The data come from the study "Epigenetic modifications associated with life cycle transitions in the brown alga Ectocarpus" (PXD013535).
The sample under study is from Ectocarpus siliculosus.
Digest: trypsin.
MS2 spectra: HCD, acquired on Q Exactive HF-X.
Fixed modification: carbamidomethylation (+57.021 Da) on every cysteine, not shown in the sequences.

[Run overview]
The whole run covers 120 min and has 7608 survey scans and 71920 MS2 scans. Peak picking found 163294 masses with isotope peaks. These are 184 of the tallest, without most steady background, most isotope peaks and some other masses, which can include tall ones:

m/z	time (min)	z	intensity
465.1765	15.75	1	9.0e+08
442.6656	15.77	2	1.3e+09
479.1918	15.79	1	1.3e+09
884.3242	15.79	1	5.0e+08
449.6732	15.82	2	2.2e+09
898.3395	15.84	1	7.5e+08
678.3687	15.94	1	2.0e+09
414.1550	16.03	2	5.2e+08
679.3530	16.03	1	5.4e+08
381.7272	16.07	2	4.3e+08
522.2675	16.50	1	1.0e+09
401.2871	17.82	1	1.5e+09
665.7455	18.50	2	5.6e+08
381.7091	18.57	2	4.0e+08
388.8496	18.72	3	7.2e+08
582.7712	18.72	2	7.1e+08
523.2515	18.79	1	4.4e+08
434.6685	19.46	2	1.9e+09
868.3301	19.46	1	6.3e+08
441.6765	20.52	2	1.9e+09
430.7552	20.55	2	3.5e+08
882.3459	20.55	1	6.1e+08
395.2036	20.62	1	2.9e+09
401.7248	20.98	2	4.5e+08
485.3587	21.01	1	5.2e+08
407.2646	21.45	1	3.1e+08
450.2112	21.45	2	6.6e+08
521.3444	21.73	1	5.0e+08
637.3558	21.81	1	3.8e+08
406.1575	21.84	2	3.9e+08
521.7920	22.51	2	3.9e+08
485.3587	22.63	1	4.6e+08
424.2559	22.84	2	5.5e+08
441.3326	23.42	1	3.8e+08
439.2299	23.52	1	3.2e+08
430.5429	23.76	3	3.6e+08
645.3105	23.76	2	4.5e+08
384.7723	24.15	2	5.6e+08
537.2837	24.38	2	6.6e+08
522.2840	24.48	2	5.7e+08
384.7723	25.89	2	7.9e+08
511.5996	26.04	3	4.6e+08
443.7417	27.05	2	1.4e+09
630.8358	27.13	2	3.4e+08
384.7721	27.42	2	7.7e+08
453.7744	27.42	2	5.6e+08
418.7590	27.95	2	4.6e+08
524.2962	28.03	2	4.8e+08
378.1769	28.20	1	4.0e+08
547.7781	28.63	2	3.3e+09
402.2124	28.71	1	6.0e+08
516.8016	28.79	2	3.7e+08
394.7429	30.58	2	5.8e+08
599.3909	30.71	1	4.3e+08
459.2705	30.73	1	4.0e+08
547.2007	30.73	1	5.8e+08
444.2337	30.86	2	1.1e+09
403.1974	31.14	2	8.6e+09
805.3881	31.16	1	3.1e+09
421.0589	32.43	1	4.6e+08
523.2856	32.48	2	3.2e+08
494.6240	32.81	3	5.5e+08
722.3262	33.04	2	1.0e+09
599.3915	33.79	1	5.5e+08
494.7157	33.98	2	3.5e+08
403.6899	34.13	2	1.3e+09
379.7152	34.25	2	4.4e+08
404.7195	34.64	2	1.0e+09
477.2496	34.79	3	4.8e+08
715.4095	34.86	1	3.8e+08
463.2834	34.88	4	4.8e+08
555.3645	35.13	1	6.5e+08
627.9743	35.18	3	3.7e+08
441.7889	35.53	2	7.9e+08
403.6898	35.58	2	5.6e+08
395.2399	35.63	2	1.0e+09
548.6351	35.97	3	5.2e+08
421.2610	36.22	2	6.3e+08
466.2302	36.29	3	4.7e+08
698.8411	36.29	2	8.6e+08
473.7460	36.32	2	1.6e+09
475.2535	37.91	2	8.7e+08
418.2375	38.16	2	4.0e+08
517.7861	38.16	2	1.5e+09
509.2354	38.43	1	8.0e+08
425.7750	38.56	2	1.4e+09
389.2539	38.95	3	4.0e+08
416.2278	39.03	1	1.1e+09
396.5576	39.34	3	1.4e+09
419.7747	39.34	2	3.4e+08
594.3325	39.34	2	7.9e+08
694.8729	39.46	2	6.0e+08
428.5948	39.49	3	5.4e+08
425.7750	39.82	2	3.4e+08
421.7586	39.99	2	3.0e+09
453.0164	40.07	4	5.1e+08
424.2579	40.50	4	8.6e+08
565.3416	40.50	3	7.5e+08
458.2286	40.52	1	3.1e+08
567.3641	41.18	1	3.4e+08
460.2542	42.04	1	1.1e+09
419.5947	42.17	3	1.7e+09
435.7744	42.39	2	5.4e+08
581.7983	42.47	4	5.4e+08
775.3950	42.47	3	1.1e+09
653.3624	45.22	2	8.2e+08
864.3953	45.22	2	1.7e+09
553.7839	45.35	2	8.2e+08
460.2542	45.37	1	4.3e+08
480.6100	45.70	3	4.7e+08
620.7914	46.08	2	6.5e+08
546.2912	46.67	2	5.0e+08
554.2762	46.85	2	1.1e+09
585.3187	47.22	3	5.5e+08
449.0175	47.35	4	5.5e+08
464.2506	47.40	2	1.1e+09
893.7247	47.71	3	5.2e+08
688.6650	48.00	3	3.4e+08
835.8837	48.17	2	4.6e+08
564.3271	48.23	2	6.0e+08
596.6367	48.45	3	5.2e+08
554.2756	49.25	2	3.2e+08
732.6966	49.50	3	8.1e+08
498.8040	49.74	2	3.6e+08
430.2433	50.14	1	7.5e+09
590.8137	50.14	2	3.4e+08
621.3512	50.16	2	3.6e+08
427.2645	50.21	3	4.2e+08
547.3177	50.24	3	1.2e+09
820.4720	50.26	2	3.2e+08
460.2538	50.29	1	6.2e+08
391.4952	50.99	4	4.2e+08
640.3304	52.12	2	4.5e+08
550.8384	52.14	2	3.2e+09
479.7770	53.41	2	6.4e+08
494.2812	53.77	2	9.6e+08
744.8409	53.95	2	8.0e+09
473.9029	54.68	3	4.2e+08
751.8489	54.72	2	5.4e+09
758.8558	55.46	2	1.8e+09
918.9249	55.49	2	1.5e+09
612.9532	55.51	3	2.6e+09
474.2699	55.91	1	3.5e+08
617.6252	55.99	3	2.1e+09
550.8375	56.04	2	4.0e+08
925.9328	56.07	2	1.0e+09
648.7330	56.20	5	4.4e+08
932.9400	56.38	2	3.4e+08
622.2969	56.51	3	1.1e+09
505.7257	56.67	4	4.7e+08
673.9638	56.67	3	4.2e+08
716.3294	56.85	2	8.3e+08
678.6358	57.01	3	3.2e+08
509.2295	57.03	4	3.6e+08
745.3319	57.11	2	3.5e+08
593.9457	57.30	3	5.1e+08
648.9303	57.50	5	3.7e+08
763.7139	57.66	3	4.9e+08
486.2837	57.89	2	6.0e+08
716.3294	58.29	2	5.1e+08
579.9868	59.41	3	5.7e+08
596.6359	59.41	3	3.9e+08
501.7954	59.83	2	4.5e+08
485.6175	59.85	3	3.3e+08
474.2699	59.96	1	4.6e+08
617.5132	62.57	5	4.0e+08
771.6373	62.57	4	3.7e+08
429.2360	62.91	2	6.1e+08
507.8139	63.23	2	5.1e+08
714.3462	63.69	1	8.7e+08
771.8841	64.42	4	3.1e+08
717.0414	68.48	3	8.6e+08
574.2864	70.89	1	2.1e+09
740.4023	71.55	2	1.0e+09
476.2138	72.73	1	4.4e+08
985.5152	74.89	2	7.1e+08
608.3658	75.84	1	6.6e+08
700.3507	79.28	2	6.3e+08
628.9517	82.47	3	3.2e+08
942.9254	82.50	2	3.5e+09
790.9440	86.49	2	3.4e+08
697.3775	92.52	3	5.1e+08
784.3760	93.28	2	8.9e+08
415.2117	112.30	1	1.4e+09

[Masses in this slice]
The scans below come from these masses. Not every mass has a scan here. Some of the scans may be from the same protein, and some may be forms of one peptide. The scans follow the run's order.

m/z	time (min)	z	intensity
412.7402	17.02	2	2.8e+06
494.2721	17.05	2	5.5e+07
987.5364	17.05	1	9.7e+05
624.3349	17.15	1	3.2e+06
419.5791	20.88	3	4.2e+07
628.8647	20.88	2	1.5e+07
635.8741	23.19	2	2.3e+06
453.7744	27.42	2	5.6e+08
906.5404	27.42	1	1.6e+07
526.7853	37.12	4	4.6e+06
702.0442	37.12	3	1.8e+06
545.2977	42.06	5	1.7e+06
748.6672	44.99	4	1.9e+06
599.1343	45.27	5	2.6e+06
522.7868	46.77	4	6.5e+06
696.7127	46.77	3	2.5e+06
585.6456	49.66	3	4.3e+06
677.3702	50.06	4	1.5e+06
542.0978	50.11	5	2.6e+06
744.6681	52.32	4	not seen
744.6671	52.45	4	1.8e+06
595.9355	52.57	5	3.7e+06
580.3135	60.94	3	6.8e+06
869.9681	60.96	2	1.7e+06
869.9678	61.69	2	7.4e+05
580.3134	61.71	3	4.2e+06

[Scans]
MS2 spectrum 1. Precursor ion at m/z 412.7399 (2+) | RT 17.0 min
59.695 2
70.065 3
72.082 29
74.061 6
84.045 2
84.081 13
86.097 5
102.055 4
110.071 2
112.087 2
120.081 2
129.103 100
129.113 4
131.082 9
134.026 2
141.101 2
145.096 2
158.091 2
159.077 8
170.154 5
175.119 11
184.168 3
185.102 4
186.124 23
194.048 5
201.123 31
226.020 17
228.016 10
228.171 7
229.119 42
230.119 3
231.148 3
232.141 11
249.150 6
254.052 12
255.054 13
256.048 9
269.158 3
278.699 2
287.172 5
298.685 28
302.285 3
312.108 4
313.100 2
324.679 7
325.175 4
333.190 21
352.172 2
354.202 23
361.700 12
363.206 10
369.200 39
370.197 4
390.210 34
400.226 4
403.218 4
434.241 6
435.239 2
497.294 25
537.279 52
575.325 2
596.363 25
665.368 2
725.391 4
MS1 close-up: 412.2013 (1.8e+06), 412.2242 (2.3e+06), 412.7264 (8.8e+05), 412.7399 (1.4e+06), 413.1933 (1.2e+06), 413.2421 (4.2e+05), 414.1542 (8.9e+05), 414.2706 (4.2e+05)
Assigned peaks:
Imm-V: 72.082
Imm-E-H2O: 84.045
Imm-K-NH3: 84.081
Imm-E: 102.055
Imm-H: 110.071
Imm-R-NH3: 112.087
Imm-R: 129.113
y1-NH3: 158.091
y1: 175.119
a2: 201.123
b2: 229.119
y2: 232.141
y4++: 249.150
y5++: 298.685
y3-NH3: 352.172
y6-H2O++: 354.202
y6++: 363.206
y3: 369.200
y4: 497.294
b5-H2O: 575.325
y5: 596.363
Likeliest peptide: VEVKHGR
How sure: very high
Other contenders: nothing close
Source protein: Light harvesting complex protein (LHCP48, D8LNK6)

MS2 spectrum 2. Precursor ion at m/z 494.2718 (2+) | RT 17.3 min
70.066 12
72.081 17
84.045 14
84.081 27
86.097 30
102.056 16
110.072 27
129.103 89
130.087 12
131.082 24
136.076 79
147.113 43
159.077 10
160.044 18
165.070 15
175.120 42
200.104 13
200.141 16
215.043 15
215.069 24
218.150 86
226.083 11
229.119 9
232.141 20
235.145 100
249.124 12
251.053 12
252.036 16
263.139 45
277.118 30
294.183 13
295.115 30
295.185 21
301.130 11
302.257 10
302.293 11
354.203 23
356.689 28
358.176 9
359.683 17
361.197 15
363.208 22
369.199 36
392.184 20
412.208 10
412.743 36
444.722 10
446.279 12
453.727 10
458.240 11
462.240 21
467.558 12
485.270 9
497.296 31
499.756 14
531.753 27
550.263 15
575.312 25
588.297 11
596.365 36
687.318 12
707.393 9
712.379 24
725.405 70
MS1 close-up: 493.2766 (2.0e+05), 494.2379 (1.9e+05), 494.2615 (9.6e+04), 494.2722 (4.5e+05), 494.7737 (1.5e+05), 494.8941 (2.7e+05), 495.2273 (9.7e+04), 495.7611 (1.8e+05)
Compared with scan 1, this peptide measures about 163.06 Da heavier. The two peak together, so the shorter may have broken off the longer in the ion source. Shared peaks include scan 1's y1, y2, y3, y4, y5 and y6++. Moved by the same mass: that scan's b2 to 392.184 (b3 here).
Assigned peaks:
Imm-V: 72.081
Imm-E-H2O: 84.045
Imm-K-NH3: 84.081
Imm-E: 102.056
Imm-H: 110.072
Imm-Y: 136.076
y1: 175.120
int(VE): 229.119
y2: 232.141
a2: 235.145
b2: 263.139
y6-H2O++: 354.203
y6++: 363.208
y3: 369.199
b3: 392.184
y7++: 412.743
parent-H2O++: 485.270
y4: 497.296
y5: 596.365
y6-H2O: 707.393
y6: 725.405
Likeliest peptide: YVEVKHGR
How sure: very high
Other contenders: nothing close
Source protein: Light harvesting complex protein (LHCP48, D8LNK6)

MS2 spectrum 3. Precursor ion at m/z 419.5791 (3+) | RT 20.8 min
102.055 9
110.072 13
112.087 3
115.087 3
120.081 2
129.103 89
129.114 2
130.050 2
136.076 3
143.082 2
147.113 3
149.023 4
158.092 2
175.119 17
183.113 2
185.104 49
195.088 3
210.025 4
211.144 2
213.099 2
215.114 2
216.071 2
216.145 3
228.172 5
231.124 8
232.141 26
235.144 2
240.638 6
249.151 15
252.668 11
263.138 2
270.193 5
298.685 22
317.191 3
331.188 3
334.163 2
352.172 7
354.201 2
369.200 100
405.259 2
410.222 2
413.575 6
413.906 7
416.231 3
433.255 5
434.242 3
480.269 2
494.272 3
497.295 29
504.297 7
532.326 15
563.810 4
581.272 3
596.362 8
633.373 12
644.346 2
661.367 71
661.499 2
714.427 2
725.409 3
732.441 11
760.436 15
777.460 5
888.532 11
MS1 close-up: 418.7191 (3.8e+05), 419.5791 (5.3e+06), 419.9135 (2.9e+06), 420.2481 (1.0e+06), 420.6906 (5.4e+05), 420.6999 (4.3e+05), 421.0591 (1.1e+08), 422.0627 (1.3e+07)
Relative to scan 2, the neutral mass is about 269.19 Da heavier. Recurring here: scan 2's y1, y2, y3, y4, y5 and y6. Shifted by that mass: scan 2's b2 to 532.326 (b4 here), b3 to 661.367 (b5 here).
Assigned peaks:
Imm-E: 102.055
Imm-H: 110.072
Imm-R-NH3: 112.087
Imm-R: 129.114
Imm-Y: 136.076
y1-NH3: 158.092
y1: 175.119
y3++: 185.104
int(HG): 195.088
y2-NH3: 215.114
int(VK): 228.172
y2: 232.141
int(YV-CO): 235.144
y4-NH3++: 240.638
y4++: 249.151
int(YV): 263.138
b2: 270.193
y5++: 298.685
b5++: 331.188
y3-NH3: 352.172
y6-H2O++: 354.201
y3: 369.200
a3: 405.259
parent-H2O+++: 413.575
parent-NH3+++: 413.906
b3-NH3: 416.231
b3: 433.255
y4-NH3: 480.269
y8++: 494.272
y4: 497.295
b8-H2O++: 504.297
b4: 532.326
y9-NH3++: 563.810
y5: 596.362
a5: 633.373
b5-NH3: 644.346
b5: 661.367
y6: 725.409
a6: 732.441
b6: 760.436
b7: 888.532
Likeliest peptide: LRYVEVKHGR
How sure: very high
Other contenders: nothing close
Source protein: Light harvesting complex protein (LHCP48, D8LNK6)

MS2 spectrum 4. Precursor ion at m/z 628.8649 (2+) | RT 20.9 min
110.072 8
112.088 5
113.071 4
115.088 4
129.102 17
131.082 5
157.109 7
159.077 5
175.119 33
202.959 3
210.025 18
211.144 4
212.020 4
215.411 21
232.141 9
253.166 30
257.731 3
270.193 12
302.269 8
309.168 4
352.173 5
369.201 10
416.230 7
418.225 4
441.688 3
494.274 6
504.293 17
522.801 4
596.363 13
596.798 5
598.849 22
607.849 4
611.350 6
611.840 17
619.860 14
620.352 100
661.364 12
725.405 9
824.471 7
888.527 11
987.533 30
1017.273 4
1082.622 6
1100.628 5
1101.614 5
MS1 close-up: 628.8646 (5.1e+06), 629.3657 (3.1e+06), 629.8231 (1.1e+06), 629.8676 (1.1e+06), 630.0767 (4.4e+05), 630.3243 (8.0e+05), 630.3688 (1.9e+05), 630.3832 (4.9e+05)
Same neutral mass as scan 3, at another charge and at about the same time. Recurring here: that scan's b5, b7, y1, y2, y3, y5, y6 and y8++.
Assigned peaks:
Imm-H: 110.072
Imm-R-NH3: 112.088
y1-H2O: 157.109
y1: 175.119
y2: 232.141
b2-NH3: 253.166
b2: 270.193
y3-NH3: 352.173
y3: 369.201
b3-NH3: 416.230
y8++: 494.274
b8-H2O++: 504.293
y5: 596.363
parent-H2O++: 619.860
parent-NH3++: 620.352
b5: 661.364
y6: 725.405
y7: 824.471
b7: 888.527
y8: 987.533
b9: 1082.622
Likeliest peptide: LRYVEVKHGR
How sure: very high
Other contenders: nothing close
Source protein: Light harvesting complex protein (LHCP48, D8LNK6)

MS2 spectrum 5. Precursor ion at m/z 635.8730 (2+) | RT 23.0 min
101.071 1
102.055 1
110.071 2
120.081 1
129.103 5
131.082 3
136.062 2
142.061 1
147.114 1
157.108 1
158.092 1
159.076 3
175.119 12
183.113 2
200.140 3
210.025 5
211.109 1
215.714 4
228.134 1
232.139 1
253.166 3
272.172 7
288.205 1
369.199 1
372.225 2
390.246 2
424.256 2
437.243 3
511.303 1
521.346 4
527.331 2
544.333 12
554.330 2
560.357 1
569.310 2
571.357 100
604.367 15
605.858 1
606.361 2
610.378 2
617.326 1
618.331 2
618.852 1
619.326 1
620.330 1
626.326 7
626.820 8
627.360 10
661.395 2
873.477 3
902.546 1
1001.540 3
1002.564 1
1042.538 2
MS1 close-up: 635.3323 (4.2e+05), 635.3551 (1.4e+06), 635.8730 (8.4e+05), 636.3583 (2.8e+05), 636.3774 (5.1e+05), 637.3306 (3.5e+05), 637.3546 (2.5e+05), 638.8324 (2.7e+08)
Relative to scan 3, the neutral mass is about 14.02 Da heavier. The peaks in common include scan 3's y1, y2 and y3. Moved by the same mass: scan 3's b7 to 902.546, y4 to 511.303, y5 to 610.378.
Assigned peaks:
Imm-E: 102.055
Imm-H: 110.071
y1-H2O: 157.108
y1-NH3: 158.092
y1: 175.119
y2: 232.139
b2-NH3: 253.166
y3: 369.199
y4: 511.303
y5: 610.378
parent-NH3++: 627.360
b7: 902.546
y8: 1001.540
Likeliest peptide: LRYVEVK(me)HGR
How sure: low
Other contenders: LRYVEIKHGR, very low
Source protein: Light harvesting complex protein (LHCP48, D8LNK6), if the peptide is right

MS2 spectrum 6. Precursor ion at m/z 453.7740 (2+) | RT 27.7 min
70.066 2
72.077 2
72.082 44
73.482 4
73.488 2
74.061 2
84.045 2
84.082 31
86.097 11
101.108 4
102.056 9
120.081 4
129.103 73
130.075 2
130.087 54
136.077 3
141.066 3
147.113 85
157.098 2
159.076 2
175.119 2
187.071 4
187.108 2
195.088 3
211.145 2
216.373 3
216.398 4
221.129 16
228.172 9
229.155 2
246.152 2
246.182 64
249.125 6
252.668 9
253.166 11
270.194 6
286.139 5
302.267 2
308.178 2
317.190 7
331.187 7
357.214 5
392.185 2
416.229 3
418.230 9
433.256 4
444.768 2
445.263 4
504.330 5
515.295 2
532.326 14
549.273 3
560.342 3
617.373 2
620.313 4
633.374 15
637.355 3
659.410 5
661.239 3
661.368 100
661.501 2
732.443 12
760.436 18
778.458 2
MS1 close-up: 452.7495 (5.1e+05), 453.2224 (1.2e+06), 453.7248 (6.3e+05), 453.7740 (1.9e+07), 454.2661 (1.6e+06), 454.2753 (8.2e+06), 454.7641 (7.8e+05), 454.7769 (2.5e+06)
Against scan 4, the neutral mass is about 350.18 Da lighter. Recurring here: that scan's b2 and b5. Moved by the same mass: that scan's y5 to 246.182 (y2 here), y8 to 637.355 (y5 here).
Assigned peaks:
Imm-V: 72.082
Imm-E-H2O: 84.045
Imm-K-NH3: 84.082
Imm-L/I: 86.097
Imm-K: 101.108
Imm-E: 102.056
y1-H2O: 129.103
y1-NH3: 130.087
Imm-Y: 136.077
y1: 147.113
y2-H2O: 228.172
y2-NH3: 229.155
y2: 246.182
b2-NH3: 253.166
b2: 270.194
b5++: 331.187
y3-H2O: 357.214
int(YVE): 392.185
b3-NH3: 416.229
b3: 433.256
parent-H2O++: 444.768
parent-NH3++: 445.263
a4: 504.330
b4-NH3: 515.295
b4: 532.326
a5: 633.374
y5: 637.355
b5: 661.368
a6: 732.443
b6: 760.436
Likeliest peptide: LRYVEVK
How sure: very high
Other contenders: nothing close
Source protein: Light harvesting complex protein (LHCP48, D8LNK6)

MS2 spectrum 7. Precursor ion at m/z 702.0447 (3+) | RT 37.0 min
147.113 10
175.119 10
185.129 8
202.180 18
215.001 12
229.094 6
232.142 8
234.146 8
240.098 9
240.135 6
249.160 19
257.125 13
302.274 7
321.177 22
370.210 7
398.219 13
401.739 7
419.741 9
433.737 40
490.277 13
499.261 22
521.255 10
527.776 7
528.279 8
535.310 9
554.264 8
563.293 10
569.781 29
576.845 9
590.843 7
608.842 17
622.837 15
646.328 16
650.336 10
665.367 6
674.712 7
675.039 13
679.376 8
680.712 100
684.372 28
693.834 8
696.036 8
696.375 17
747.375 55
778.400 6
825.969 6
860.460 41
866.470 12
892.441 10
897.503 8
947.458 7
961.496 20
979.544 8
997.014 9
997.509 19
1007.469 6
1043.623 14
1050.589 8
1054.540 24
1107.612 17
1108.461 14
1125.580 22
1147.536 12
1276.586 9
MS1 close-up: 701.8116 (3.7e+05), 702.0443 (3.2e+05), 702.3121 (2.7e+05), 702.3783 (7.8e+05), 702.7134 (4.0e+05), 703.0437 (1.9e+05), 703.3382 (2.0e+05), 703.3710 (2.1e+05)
Assigned peaks:
y1: 175.119
int(IA): 185.129
int(QQ): 257.125
b7++: 398.219
b8++: 433.737
b9++: 490.277
y8++: 499.261
y9++: 527.776
y9++ isotope: 528.279
b5: 535.310
y10++: 563.293
b12++: 622.837
y5: 646.328
b13++: 679.376
parent-CH4SO+++: 680.712
parent-H2O+++: 696.036
parent-NH3+++: 696.375
y6: 747.375
b7-NH3: 778.400
y7: 860.460
b8: 866.470
b9: 979.544
y8: 997.509
b10: 1050.589
y9: 1054.540
b11: 1107.612
y10: 1125.580
Likeliest peptide: HGRIAM(ox)LAIAGHLTQQNTR
How sure: very high
Other contenders: nothing close
Source protein: Light harvesting complex protein (LHCP48, D8LNK6)

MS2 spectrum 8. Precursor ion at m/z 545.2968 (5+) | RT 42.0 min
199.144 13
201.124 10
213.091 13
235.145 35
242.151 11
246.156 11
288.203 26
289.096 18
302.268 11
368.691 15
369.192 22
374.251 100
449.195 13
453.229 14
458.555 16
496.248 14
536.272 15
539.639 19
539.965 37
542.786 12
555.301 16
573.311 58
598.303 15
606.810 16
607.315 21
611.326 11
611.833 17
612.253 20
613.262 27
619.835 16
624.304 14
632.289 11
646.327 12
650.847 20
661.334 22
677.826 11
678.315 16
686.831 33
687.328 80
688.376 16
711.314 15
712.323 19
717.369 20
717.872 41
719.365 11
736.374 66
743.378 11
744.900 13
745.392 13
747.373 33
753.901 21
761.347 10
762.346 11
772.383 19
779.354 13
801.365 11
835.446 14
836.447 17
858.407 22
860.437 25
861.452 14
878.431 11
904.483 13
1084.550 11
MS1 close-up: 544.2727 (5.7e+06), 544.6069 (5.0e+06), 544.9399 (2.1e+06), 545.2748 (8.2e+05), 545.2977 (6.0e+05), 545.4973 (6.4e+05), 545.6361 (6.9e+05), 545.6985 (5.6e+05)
Assigned peaks:
a2: 235.145
y11-NH3++: 611.326
y11++: 619.835
y5: 646.327
b11++: 650.847
y6: 747.373
Likeliest peptide: YVEVKHGRIAM(ox)LAIAGHLTQQNTR
How sure: low
Other contenders: nothing close
Source protein: Light harvesting complex protein (LHCP48, D8LNK6), if the peptide is right

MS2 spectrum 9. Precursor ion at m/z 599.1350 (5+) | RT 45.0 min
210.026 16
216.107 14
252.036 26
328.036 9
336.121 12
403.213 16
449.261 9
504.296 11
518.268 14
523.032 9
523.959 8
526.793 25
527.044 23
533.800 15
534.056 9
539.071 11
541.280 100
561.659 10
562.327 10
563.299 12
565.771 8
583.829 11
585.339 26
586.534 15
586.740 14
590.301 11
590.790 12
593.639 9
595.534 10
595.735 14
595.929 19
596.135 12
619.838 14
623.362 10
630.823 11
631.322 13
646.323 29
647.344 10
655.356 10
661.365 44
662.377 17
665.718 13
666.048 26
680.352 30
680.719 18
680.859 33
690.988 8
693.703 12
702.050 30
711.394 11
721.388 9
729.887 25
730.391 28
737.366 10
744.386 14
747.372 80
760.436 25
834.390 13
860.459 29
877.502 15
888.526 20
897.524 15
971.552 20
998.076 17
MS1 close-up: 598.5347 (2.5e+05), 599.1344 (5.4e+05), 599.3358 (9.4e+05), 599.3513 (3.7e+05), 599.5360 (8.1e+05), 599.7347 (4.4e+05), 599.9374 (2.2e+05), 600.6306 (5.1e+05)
Relative to scan 7, this peptide measures about 887.53 Da heavier. Shared peaks include scan 7's y5, y6, y7 and y10++. Shifted by that mass, divided by the ion's charge: scan 7's b8++ to 877.502 (b15++ here).
Assigned peaks:
b8-H2O++: 504.296
y4: 518.268
b13+++: 523.959
b14+++: 561.659
y10++: 563.299
b15+++: 585.339
parent-H2O^5: 595.534
parent-NH3^5: 595.735
y11++: 619.838
y5: 646.323
y12++: 655.356
b5: 661.365
b18+++: 665.718
b18+++ isotope: 666.048
y19+++: 702.050
b19+++: 711.394
y6: 747.372
b6: 760.436
y7: 860.459
b15++: 877.502
b7: 888.526
b18++: 998.076
Likeliest peptide: LRYVEVKHGRIAM(ox)LAIAGHLTQQNTR
How sure: high
Other contenders: nothing close
Source protein: Light harvesting complex protein (LHCP48, D8LNK6)

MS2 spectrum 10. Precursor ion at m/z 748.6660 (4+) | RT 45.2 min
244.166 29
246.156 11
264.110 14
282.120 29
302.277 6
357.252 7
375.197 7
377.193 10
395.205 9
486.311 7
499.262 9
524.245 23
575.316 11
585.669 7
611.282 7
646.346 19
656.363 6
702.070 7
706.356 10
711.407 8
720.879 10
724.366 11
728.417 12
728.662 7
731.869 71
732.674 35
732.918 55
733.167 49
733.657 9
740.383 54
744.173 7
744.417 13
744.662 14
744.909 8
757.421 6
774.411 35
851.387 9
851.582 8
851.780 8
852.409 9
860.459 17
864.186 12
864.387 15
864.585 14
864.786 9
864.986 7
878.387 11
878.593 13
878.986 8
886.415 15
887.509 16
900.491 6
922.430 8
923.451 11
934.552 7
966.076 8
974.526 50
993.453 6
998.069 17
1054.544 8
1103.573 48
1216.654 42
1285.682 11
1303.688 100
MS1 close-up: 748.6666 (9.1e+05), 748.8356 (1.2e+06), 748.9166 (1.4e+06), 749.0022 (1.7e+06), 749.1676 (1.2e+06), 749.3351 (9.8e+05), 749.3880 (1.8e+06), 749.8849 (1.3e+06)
The same neutral mass as scan 9, at another charge and at about the same time. Shared peaks include scan 9's b18++, b19+++ and y7.
Assigned peaks:
y8++: 499.262
y12-H2O++: 646.346
y18+++: 656.363
b19+++: 711.407
parent-CH4SO++++: 732.674
parent-H2O++++: 744.173
parent-NH3++++: 744.417
parent-NH3++++ isotope: 744.662
parent-NH3++++ 2nd isotope: 744.909
y7: 860.459
b18++: 998.069
y9: 1054.544
Likeliest peptide: LRYVEVKHGRIAM(ox)LAIAGHLTQQNTR
How sure: low
Other contenders: nothing close
Source protein: Light harvesting complex protein (LHCP48, D8LNK6), if the peptide is right
Looks chimeric with: GHSLESIQASIEAR (2+, m/z 749.39): y2 246.156, b3 282.120, b4 395.205, b5 524.245, y5 575.316, b6 611.282, b7 724.366, y7 774.411, y9 974.526, y10 1103.573, y11 1216.654, y12 1303.688

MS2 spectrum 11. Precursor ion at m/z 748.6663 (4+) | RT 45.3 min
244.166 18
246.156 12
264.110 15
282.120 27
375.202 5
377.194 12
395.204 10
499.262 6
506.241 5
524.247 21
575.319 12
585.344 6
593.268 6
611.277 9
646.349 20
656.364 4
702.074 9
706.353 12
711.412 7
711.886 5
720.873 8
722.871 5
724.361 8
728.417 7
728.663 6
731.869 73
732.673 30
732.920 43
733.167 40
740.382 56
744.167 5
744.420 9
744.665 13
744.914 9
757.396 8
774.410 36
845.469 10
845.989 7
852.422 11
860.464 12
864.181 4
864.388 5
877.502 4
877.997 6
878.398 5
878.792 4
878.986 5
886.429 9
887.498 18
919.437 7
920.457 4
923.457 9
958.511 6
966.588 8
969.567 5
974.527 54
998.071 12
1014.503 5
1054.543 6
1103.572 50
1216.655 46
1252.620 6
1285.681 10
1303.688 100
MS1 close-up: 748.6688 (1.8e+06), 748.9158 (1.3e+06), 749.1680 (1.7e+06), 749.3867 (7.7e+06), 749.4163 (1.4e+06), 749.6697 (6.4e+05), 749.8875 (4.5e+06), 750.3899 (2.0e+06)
Same neutral mass as scan 9, in a different charge state and at about the same time. Recurring here: scan 9's b15++, b15+++, b18++ and y7.
Assigned peaks:
y8++: 499.262
b15+++: 585.344
y12-H2O++: 646.349
y18+++: 656.364
b19+++: 711.412
y13++: 711.886
parent-CH4SO++++: 732.673
parent-CH4SO++++ isotope: 732.920
parent-CH4SO++++ 2nd isotope: 733.167
parent-H2O++++: 744.167
parent-NH3++++: 744.420
parent-NH3++++ isotope: 744.665
parent-NH3++++ 2nd isotope: 744.914
y7: 860.464
b15++: 877.502
b15++ isotope: 877.997
b17++: 969.567
b18++: 998.071
y9: 1054.543
Likeliest peptide: LRYVEVKHGRIAM(ox)LAIAGHLTQQNTR
How sure: low
Other contenders: nothing close
Source protein: Light harvesting complex protein (LHCP48, D8LNK6), if the peptide is right
Looks chimeric with: GHSLESIQASIEAR (2+, m/z 749.39): y2 246.156, b3 282.120, y3 375.202, b4 395.204, b5 524.247, y5 575.319, y7 774.410, b8 852.422, y8 887.498, b9 923.457, y9 974.527, y10 1103.572, y11 1216.655, b12 1252.620, y12 1303.688

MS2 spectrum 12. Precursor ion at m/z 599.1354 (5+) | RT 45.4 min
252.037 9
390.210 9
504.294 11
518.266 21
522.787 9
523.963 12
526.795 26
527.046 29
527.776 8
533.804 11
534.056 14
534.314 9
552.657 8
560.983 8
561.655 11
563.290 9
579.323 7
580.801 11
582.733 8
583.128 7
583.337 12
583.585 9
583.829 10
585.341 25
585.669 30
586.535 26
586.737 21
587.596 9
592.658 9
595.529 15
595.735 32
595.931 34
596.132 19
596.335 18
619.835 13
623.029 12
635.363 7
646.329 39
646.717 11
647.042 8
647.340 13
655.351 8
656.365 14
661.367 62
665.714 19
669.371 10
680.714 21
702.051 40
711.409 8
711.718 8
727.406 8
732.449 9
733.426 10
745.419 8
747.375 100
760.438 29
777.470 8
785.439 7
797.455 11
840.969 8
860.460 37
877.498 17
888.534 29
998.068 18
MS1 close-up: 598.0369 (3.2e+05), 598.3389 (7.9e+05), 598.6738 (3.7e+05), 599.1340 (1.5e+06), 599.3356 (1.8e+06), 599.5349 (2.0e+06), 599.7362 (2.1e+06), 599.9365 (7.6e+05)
Same precursor as scan 9 and at about the same time. The peaks in common include that scan's y4, y5, y6, y7, y10++, y11++, y12++ and y19+++.
Assigned peaks:
y3: 390.210
b8-H2O++: 504.294
y4: 518.266
b13+++: 523.963
y9++: 527.776
b14+++: 561.655
y10++: 563.290
b15+++: 585.341
parent-H2O^5: 595.529
parent-NH3^5: 595.735
parent-NH3^5 isotope: 595.931
parent-NH3^5 2nd isotope: 596.132
parent-NH3^5 3rd isotope: 596.335
y11++: 619.835
b16+++: 623.029
y5: 646.329
b17+++: 646.717
y12++: 655.351
y18+++: 656.365
b5: 661.367
b18+++: 665.714
y19+++: 702.051
b19+++: 711.409
y6: 747.375
b6: 760.438
b13++: 785.439
y7: 860.460
b15++: 877.498
b7: 888.534
b18++: 998.068
Likeliest peptide: LRYVEVKHGRIAM(ox)LAIAGHLTQQNTR
How sure: very high
Other contenders: nothing close
Source protein: Light harvesting complex protein (LHCP48, D8LNK6)

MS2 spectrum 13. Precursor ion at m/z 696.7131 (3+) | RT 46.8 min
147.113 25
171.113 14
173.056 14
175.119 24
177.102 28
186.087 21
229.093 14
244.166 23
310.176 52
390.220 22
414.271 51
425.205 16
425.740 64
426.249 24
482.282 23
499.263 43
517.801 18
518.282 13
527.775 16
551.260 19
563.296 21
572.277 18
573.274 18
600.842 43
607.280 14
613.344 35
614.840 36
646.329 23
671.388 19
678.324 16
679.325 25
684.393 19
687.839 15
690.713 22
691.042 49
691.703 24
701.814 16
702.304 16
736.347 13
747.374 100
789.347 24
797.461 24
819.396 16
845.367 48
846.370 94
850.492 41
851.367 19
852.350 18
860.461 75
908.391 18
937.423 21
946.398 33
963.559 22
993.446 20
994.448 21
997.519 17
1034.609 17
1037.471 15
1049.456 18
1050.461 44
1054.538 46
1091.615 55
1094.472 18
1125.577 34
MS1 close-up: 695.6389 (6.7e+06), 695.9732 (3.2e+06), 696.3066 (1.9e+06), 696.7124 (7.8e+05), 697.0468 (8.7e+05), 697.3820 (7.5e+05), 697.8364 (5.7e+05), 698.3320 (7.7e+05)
Against scan 7, the neutral mass is about 15.99 Da lighter. Recurring here: that scan's y6, y7, y8, y8++, y9, y9++, y10 and y10++. Moved by the same mass, divided by the ion's charge: scan 7's b7++ to 390.220, b8++ to 425.740, b9 to 963.559, b9++ to 482.282, b11 to 1091.615.
Assigned peaks:
y1: 175.119
b7++: 390.220
b8++: 425.740
b9++: 482.282
y8++: 499.263
b10++: 517.801
b5-NH3: 518.282
y9++: 527.775
y10++: 563.296
b12++: 614.840
y5: 646.329
b13++: 671.388
parent-H2O+++: 690.713
parent-NH3+++: 691.042
y6: 747.374
y7: 860.461
b9: 963.559
y8: 997.519
y9: 1054.538
b11: 1091.615
y10: 1125.577
Likeliest peptide: HGRIAMLAIAGHLTQQNTR
How sure: very high
Other contenders: nothing close
Source protein: Light harvesting complex protein (LHCP48, D8LNK6)
Looks chimeric with: KSGYNGAGDGQGFGSEFDYK (3+, m/z 695.30): y1 147.113, y2 310.176, y3 425.205, b6 607.280, b7 678.324, y7 845.367, y9 1049.456

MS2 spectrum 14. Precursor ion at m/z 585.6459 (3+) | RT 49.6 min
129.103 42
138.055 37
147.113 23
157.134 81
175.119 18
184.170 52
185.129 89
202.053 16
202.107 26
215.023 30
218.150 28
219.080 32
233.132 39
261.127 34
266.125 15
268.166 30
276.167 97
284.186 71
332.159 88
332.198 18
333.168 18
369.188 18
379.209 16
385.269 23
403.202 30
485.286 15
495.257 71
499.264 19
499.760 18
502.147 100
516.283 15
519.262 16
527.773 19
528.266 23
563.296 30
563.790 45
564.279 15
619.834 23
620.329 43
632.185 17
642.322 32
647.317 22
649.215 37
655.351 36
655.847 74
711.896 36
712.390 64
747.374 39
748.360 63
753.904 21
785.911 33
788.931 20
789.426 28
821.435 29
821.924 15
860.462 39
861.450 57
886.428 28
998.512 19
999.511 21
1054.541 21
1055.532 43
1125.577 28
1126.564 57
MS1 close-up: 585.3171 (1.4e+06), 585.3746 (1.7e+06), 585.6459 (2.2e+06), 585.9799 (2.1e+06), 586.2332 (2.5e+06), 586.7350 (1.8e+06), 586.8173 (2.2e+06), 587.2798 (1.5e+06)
Assigned peaks:
a2: 157.134
y1: 175.119
b2: 185.129
int(AM(ox)): 219.080
int(M(ox)L-CO): 233.132
int(M(ox)L): 261.127
int(AGH): 266.125
b3-CH4SO: 268.166
y2: 276.167
b3: 332.159
int(IAGH): 379.209
int(AM(ox)LA): 403.202
y8++: 499.760
b5: 516.283
y4: 519.262
y9++: 528.266
y10++: 563.790
y11++: 620.329
y5: 647.317
y12++: 655.847
y13++: 712.390
y6: 748.360
y14-CH4SO++: 753.904
y14++: 785.911
y15-CH4SO++: 789.426
y15++: 821.435
y7: 861.450
y8: 998.512
y8 isotope: 999.511
y9: 1055.532
y10: 1126.564
Likeliest peptide: IAM(ox)LAIAGHLTQQN(deam)TR
How sure: high
Other contenders: IAM(ox)LAIAGHLTQQ(deam)NTR, very low
Source protein: Light harvesting complex protein (LHCP48, D8LNK6)

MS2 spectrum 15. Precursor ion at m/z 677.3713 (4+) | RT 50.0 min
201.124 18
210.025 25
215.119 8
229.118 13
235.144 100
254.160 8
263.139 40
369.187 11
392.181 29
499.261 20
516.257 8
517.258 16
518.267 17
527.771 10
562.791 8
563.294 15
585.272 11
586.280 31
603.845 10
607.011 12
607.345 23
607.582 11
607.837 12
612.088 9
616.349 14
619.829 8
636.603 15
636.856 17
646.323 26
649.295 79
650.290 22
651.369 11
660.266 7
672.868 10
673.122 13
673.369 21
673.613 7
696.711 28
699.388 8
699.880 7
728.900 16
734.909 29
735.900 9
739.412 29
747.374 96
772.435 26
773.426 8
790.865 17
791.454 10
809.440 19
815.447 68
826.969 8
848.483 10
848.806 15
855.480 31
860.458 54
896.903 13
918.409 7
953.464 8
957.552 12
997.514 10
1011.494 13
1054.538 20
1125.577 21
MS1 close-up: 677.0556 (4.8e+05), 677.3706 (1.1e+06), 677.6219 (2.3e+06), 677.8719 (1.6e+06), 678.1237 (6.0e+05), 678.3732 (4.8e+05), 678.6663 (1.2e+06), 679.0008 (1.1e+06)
Against scan 13, this peptide measures about 618.34 Da heavier. The peaks in common include that scan's y6, y7, y8, y8++, y9, y9++, y10 and y10++. Moved by the same mass, divided by the ion's charge: scan 13's b7++ to 699.388 (b12++ here), b8++ to 734.909 (b13++ here), b9++ to 791.454 (b14++ here), b10++ to 826.969 (b15++ here).
Assigned peaks:
int(VE-CO): 201.124
int(VE): 229.118
a2: 235.144
b2: 263.139
b3: 392.181
y8++: 499.261
y4: 518.267
y9++: 527.771
y10++: 563.294
b17+++: 616.349
y11++: 619.829
y23++++: 636.603
y23++++ isotope: 636.856
y5: 646.323
parent-H2O++++: 672.868
parent-NH3++++: 673.122
parent-NH3++++ isotope: 673.369
y19+++: 696.711
b12++: 699.388
b13++: 734.909
y20+++: 739.412
y6: 747.374
y21+++: 772.435
b14++: 791.454
y22+++: 815.447
b15++: 826.969
b16++: 855.480
y7: 860.458
y8: 997.514
y9: 1054.538
y10: 1125.577
Likeliest peptide: YVEVKHGRIAMLAIAGHLTQQNTR
How sure: very high
Other contenders: nothing close
Source protein: Light harvesting complex protein (LHCP48, D8LNK6)

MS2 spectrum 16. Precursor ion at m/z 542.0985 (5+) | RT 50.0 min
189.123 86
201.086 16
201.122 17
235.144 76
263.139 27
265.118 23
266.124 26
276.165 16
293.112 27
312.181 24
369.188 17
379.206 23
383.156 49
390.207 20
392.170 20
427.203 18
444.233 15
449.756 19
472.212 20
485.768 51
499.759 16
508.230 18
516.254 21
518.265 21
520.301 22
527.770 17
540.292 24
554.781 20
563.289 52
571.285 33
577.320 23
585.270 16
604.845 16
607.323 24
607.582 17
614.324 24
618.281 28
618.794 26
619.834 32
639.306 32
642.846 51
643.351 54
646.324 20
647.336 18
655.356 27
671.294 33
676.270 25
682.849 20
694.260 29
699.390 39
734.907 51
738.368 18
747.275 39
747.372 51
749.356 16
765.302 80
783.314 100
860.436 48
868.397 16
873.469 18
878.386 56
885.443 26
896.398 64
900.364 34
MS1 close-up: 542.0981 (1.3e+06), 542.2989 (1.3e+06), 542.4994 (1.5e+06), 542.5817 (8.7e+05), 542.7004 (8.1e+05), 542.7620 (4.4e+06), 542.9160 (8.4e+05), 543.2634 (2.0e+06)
The same neutral mass as scan 15, in a different charge state and at about the same time. Recurring here: scan 15's b12++, b13++, y4, y5, y6, y9++, y10++ and y11++.
Assigned peaks:
a2: 235.144
b2: 263.139
int(AGH): 266.124
y2: 276.165
int(IAGH): 379.206
y3: 390.207
int(TQQN): 472.212
y4: 518.265
y9++: 527.770
y10-NH3++: 554.781
y10++: 563.289
b10++: 577.320
y11++: 619.834
b11++: 642.846
b11++ isotope: 643.351
y5: 646.324
y12++: 655.356
b12++: 699.390
b13++: 734.907
y6: 747.372
Likeliest peptide: YVEVKHGRIAMLAIAGHLTQQNTR
How sure: very high
Other contenders: nothing close
Source protein: Light harvesting complex protein (LHCP48, D8LNK6)

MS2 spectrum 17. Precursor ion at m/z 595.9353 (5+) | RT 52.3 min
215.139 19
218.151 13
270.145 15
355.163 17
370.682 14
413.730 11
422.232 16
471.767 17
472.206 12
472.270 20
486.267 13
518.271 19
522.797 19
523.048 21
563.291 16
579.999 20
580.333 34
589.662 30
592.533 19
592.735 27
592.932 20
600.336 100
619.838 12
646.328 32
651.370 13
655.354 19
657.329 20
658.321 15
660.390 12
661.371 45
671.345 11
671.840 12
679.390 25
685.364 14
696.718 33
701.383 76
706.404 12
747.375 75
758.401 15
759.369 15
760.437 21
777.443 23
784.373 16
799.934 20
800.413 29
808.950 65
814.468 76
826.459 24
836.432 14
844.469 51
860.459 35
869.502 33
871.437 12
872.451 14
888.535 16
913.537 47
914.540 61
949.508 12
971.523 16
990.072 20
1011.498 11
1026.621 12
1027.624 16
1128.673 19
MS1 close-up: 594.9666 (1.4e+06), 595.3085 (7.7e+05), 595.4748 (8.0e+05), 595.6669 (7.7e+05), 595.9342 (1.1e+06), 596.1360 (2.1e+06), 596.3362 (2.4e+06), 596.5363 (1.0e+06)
Against scan 9, the neutral mass is about 16.00 Da lighter. Recurring here: that scan's b7, y4, y5, y6, y7, y10++, y11++ and y12++. Shifted by that mass, divided by the ion's charge: that scan's b15++ to 869.502, b15+++ to 579.999, b18++ to 990.072, b18+++ to 660.390, y19+++ to 696.718.
Assigned peaks:
int(RIAM): 472.270
y4: 518.271
y10++: 563.291
b15+++: 579.999
b15+++ isotope: 580.333
parent-NH3^5: 592.533
parent-NH3^5 isotope: 592.735
parent-NH3^5 2nd isotope: 592.932
y11++: 619.838
y5: 646.328
y12++: 655.354
b18+++: 660.390
b5: 661.371
y19+++: 696.718
y6: 747.375
b6: 760.437
b13++: 777.443
y7: 860.459
b15++: 869.502
b7: 888.535
b18++: 990.072
Likeliest peptide: LRYVEVKHGRIAMLAIAGHLTQQNTR
How sure: high
Other contenders: nothing close
Source protein: Light harvesting complex protein (LHCP48, D8LNK6)

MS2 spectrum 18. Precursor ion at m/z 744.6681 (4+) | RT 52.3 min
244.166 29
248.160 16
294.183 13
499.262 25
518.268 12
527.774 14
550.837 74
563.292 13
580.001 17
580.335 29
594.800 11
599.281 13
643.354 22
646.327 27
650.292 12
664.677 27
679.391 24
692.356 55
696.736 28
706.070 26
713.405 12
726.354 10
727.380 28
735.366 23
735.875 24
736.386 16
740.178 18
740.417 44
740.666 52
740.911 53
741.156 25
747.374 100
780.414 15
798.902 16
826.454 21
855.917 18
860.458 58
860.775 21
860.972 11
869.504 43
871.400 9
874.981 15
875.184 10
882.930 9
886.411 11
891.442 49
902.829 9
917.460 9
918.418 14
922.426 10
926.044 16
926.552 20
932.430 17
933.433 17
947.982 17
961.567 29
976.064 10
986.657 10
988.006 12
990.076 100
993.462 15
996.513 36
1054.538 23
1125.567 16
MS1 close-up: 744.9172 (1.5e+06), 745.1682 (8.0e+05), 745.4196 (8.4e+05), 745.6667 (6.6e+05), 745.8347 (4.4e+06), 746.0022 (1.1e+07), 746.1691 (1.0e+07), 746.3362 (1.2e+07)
Same neutral mass as scan 17, in a different charge state and at about the same time. Shared peaks include that scan's b15++, b15+++, b18++, y4, y5, y6, y7 and y10++.
Assigned peaks:
y8++: 499.262
y4: 518.268
y9++: 527.774
y10++: 563.292
b15+++: 580.001
b15+++ isotope: 580.335
b5-H2O: 643.354
y5: 646.327
b19+++: 706.070
parent-NH3++++: 740.417
parent-NH3++++ isotope: 740.666
parent-NH3++++ 2nd isotope: 740.911
parent-NH3++++ 3rd isotope: 741.156
y6: 747.374
y7: 860.458
b15++: 869.504
y24+++: 902.829
b16++: 926.044
b16++ isotope: 926.552
b17++: 961.567
b18++: 990.076
y9: 1054.538
y10: 1125.567
Likeliest peptide: LRYVEVKHGRIAMLAIAGHLTQQNTR
How sure: high
Other contenders: nothing close
Source protein: Light harvesting complex protein (LHCP48, D8LNK6)

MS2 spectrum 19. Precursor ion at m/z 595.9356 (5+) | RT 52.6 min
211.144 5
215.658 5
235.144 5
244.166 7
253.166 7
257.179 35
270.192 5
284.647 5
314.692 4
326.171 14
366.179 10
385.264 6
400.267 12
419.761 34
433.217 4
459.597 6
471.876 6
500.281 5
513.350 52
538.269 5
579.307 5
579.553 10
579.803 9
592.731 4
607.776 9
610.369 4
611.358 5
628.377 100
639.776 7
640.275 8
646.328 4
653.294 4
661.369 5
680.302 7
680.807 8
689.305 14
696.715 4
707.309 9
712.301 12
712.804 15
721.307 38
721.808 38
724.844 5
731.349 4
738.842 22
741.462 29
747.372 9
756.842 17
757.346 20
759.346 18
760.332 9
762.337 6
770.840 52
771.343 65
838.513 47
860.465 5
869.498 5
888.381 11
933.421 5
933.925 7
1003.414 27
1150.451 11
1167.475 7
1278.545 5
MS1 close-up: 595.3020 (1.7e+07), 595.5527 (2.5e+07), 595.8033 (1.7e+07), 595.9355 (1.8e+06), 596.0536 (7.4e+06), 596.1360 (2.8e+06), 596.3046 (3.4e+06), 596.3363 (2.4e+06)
The same precursor as scan 17 and at about the same time. Shared peaks include scan 17's b5, b15++, y5, y6, y7 and y19+++.
Assigned peaks:
b2-NH3: 253.166
b2: 270.192
b10-NH3++: 611.358
y5: 646.328
b5: 661.369
y19+++: 696.715
y6: 747.372
y7: 860.465
b15++: 869.498
Likeliest peptide: LRYVEVKHGRIAMLAIAGHLTQQNTR
How sure: high
Other contenders: nothing close
Source protein: Light harvesting complex protein (LHCP48, D8LNK6)
Looks chimeric with: FREYYEDM(ox)KYVPLDLRPK (4+, m/z 595.30): y2 244.166, y3 400.267, b3 433.217, y4 513.350, y5 628.377, y6 741.462, b5 759.346, y7 838.513, b7 1003.414, b8 1150.451, b9 1278.545

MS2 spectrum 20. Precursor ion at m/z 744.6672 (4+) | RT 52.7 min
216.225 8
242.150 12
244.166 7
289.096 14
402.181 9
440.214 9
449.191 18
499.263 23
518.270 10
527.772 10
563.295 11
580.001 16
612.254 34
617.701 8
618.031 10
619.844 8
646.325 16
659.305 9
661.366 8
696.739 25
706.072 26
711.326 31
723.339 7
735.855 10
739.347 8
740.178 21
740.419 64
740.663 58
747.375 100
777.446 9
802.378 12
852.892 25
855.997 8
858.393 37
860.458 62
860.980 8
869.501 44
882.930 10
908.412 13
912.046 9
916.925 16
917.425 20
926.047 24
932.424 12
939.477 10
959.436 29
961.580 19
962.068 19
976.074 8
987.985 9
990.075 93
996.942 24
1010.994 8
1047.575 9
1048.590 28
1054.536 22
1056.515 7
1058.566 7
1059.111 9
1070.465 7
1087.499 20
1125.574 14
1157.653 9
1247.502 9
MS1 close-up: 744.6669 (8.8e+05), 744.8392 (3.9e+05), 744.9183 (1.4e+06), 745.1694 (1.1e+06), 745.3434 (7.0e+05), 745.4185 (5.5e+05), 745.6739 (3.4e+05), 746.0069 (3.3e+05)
The same neutral mass as scan 17, at another charge and at about the same time. Recurring here: scan 17's b15+++, b18++, y4, y5, y6, y7, y10++ and y11++.
Assigned peaks:
int(IAG): 242.150
y8++: 499.263
y4: 518.270
y9++: 527.772
y10++: 563.295
b15+++: 580.001
b16+++: 617.701
b16+++ isotope: 618.031
y11++: 619.844
y5: 646.325
b5: 661.366
b19+++: 706.072
parent-H2O++++: 740.178
parent-NH3++++: 740.419
parent-NH3++++ isotope: 740.663
y6: 747.375
b13++: 777.446
y7: 860.458
b15-NH3++: 860.980
b15++: 869.501
b16++: 926.047
b17++: 961.580
b18++: 990.075
y9: 1054.536
y10: 1125.574
Likeliest peptide: LRYVEVKHGRIAMLAIAGHLTQQNTR
How sure: high
Other contenders: nothing close
Source protein: Light harvesting complex protein (LHCP48, D8LNK6)

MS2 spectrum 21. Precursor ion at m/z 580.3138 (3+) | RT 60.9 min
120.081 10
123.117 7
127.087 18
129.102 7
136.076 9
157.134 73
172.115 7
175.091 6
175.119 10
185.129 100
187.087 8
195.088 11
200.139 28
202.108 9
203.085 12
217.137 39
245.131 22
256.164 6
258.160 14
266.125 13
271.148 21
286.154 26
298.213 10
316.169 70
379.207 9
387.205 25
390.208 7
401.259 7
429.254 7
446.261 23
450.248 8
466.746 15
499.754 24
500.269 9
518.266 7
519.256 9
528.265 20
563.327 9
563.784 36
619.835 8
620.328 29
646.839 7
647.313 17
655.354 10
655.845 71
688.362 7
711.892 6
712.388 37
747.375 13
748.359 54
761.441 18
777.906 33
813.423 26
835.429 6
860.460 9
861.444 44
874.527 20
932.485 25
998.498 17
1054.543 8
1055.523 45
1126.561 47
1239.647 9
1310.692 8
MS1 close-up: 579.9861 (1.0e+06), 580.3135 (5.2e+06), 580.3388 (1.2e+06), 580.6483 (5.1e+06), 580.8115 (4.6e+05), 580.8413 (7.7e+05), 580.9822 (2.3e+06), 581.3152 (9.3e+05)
Compared with scan 14, this peptide measures about 16.00 Da lighter. The peaks in common include scan 14's y8++, y9, y9++, y10, y10++, y11++, y12++ and y13++. Moved by the same mass, divided by the ion's charge: that scan's b3 to 316.169, y14++ to 777.906, y15++ to 813.423.
Assigned peaks:
a2: 157.134
int(AM-CO): 175.091
y1: 175.119
b2: 185.129
int(GH): 195.088
int(AM): 203.085
int(ML-CO): 217.137
int(ML): 245.131
int(AIA): 256.164
int(AGH): 266.125
int(LAI): 298.213
b3: 316.169
int(IAGH): 379.207
int(AMLA): 387.205
y3: 390.208
a4: 401.259
b4: 429.254
y8++: 499.754
y4: 518.266
y9-H2O++: 519.256
y9++: 528.265
y10++: 563.784
y11++: 620.328
y12-H2O++: 646.839
y5: 647.313
y12++: 655.845
y13++: 712.388
y6: 748.359
y14++: 777.906
y15++: 813.423
y7: 861.444
y8: 998.498
y9: 1055.523
y10: 1126.561
y11: 1239.647
y12: 1310.692
Likeliest peptide: IAMLAIAGHLTQ(deam)QNTR
How sure: low
Other contenders: IAMLAIAGHLTQQ(deam)NTR, low
Source protein: Light harvesting complex protein (LHCP48, D8LNK6)

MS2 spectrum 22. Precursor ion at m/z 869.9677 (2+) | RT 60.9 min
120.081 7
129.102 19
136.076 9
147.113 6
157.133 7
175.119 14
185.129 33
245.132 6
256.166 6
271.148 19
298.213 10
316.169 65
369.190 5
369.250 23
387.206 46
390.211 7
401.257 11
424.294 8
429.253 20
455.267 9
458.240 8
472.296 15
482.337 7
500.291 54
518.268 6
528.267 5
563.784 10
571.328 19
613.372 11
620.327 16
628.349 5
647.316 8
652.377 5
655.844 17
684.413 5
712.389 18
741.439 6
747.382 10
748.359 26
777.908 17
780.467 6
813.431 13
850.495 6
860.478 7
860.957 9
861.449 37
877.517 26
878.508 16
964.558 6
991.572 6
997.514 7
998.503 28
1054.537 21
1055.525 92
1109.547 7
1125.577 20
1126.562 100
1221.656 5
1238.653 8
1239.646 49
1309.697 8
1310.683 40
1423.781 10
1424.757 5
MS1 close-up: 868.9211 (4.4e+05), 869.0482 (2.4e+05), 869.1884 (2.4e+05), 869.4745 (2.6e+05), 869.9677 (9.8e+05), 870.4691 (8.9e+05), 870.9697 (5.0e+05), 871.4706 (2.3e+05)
Relative to scan 14, the neutral mass is about 16.00 Da lighter. Recurring here: that scan's y8, y9, y9++, y10, y10++, y11++, y12++ and y13++. Shifted by that mass, divided by the ion's charge: that scan's b3 to 316.169, b5 to 500.291, y14++ to 777.908, y15++ to 813.431.
Assigned peaks:
a2: 157.133
y1: 175.119
b2: 185.129
int(ML): 245.132
int(AIA): 256.166
int(LAI): 298.213
b3: 316.169
int(LAIA): 369.250
int(AMLA): 387.206
y3: 390.211
a4: 401.257
b4: 429.253
a5: 472.296
b5: 500.291
y4: 518.268
y9++: 528.267
y10++: 563.784
b6: 613.372
y11++: 620.327
y5: 647.316
y12++: 655.844
b7: 684.413
y13++: 712.389
b8: 741.439
y6: 748.359
y14++: 777.908
y15++: 813.431
b9-H2O: 860.478
parent-H2O++: 860.957
y7: 861.449
b10: 991.572
y8: 998.503
y9: 1055.525
y10: 1126.562
b12: 1221.656
y11: 1239.646
y12: 1310.683
y13: 1423.781
Likeliest peptide: IAMLAIAGHLTQ(deam)QNTR
How sure: high
Other contenders: nothing close
Source protein: Light harvesting complex protein (LHCP48, D8LNK6)

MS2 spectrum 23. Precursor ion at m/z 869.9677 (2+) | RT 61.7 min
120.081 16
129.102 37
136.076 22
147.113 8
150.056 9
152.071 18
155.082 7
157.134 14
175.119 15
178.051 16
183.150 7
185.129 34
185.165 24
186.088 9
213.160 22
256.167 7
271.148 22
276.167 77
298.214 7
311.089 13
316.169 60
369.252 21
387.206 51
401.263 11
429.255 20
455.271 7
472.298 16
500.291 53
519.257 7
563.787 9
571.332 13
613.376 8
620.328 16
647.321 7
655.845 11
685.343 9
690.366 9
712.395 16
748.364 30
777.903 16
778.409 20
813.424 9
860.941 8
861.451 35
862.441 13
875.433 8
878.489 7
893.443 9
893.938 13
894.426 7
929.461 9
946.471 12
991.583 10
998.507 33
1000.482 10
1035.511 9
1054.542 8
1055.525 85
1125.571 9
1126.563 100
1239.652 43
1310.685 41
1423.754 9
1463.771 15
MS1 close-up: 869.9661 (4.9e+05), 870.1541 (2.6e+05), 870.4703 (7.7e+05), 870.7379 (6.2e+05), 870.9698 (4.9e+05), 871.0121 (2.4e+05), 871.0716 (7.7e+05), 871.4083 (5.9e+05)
Same precursor as scan 22. A modification may sit on another residue here, which would move the fragments between the two sites. The peaks in common include that scan's y11, y11++, y12, y12++, y13, y13++, y14++ and y15++.
Assigned peaks:
a2: 157.134
y1: 175.119
b2: 185.129
int(AIA): 256.167
y2: 276.167
int(LAI): 298.214
b3: 316.169
int(LAIA): 369.252
int(AMLA): 387.206
b4: 429.255
a5: 472.298
b5: 500.291
y4: 519.257
y10++: 563.787
b6: 613.376
y11++: 620.328
y5: 647.321
y12++: 655.845
y13++: 712.395
y6: 748.364
y14++: 777.903
y14++ isotope: 778.409
y15++: 813.424
y7: 861.451
b9: 878.489
b10: 991.583
y8: 998.507
y9: 1055.525
y10: 1126.563
y11: 1239.652
y12: 1310.685
y13: 1423.754
b14: 1463.771
Likeliest peptide: IAMLAIAGHLTQQN(deam)TR
How sure: very high
Other contenders: nothing close
Source protein: Light harvesting complex protein (LHCP48, D8LNK6)

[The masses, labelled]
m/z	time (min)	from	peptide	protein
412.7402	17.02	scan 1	VEVKHGR	LHCP48
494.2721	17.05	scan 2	YVEVKHGR	LHCP48
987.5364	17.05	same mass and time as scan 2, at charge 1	YVEVKHGR	LHCP48
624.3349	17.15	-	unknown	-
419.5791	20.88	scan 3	LRYVEVKHGR	LHCP48
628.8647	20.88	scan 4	LRYVEVKHGR	LHCP48
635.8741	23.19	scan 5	LRYVEVK(me)HGR (uncertain)	LHCP48, if the peptide is right
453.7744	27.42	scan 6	LRYVEVK	LHCP48
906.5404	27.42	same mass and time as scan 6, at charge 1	LRYVEVK	LHCP48
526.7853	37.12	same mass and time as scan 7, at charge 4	HGRIAM(ox)LAIAGHLTQQNTR	LHCP48
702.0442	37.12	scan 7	HGRIAM(ox)LAIAGHLTQQNTR	LHCP48
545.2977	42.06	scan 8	YVEVKHGRIAM(ox)LAIAGHLTQQNTR (uncertain)	LHCP48, if the peptide is right
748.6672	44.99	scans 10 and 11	LRYVEVKHGRIAM(ox)LAIAGHLTQQNTR (uncertain)	LHCP48, if the peptide is right
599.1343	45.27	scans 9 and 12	LRYVEVKHGRIAM(ox)LAIAGHLTQQNTR	LHCP48
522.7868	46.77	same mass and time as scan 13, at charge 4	HGRIAMLAIAGHLTQQNTR	LHCP48
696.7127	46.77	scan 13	HGRIAMLAIAGHLTQQNTR	LHCP48
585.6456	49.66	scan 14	IAM(ox)LAIAGHLTQQN(deam)TR (site uncertain)	LHCP48
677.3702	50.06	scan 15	YVEVKHGRIAMLAIAGHLTQQNTR	LHCP48
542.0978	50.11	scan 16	YVEVKHGRIAMLAIAGHLTQQNTR	LHCP48
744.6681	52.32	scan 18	LRYVEVKHGRIAMLAIAGHLTQQNTR	LHCP48
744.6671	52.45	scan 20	LRYVEVKHGRIAMLAIAGHLTQQNTR	LHCP48
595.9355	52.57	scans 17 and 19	LRYVEVKHGRIAMLAIAGHLTQQNTR	LHCP48
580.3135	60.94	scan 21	IAMLAIAGHLTQ(deam)QNTR (site uncertain)	LHCP48
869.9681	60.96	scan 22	IAMLAIAGHLTQ(deam)QNTR	LHCP48
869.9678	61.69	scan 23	IAMLAIAGHLTQQN(deam)TR	LHCP48
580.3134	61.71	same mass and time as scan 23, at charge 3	IAMLAIAGHLTQQN(deam)TR	LHCP48

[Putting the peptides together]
- Scans 1, 2, 3, 4, 6, 7, 9, 12, 13, 14, 15, 16, 17, 18, 19, 20, 21, 22 and 23: 8 peptides of Light harvesting complex protein (LHCP48, D8LNK6). These scans cover residues 72-97 of its 377 residues. Scans 5, 8, 10 and 11 may belong here too.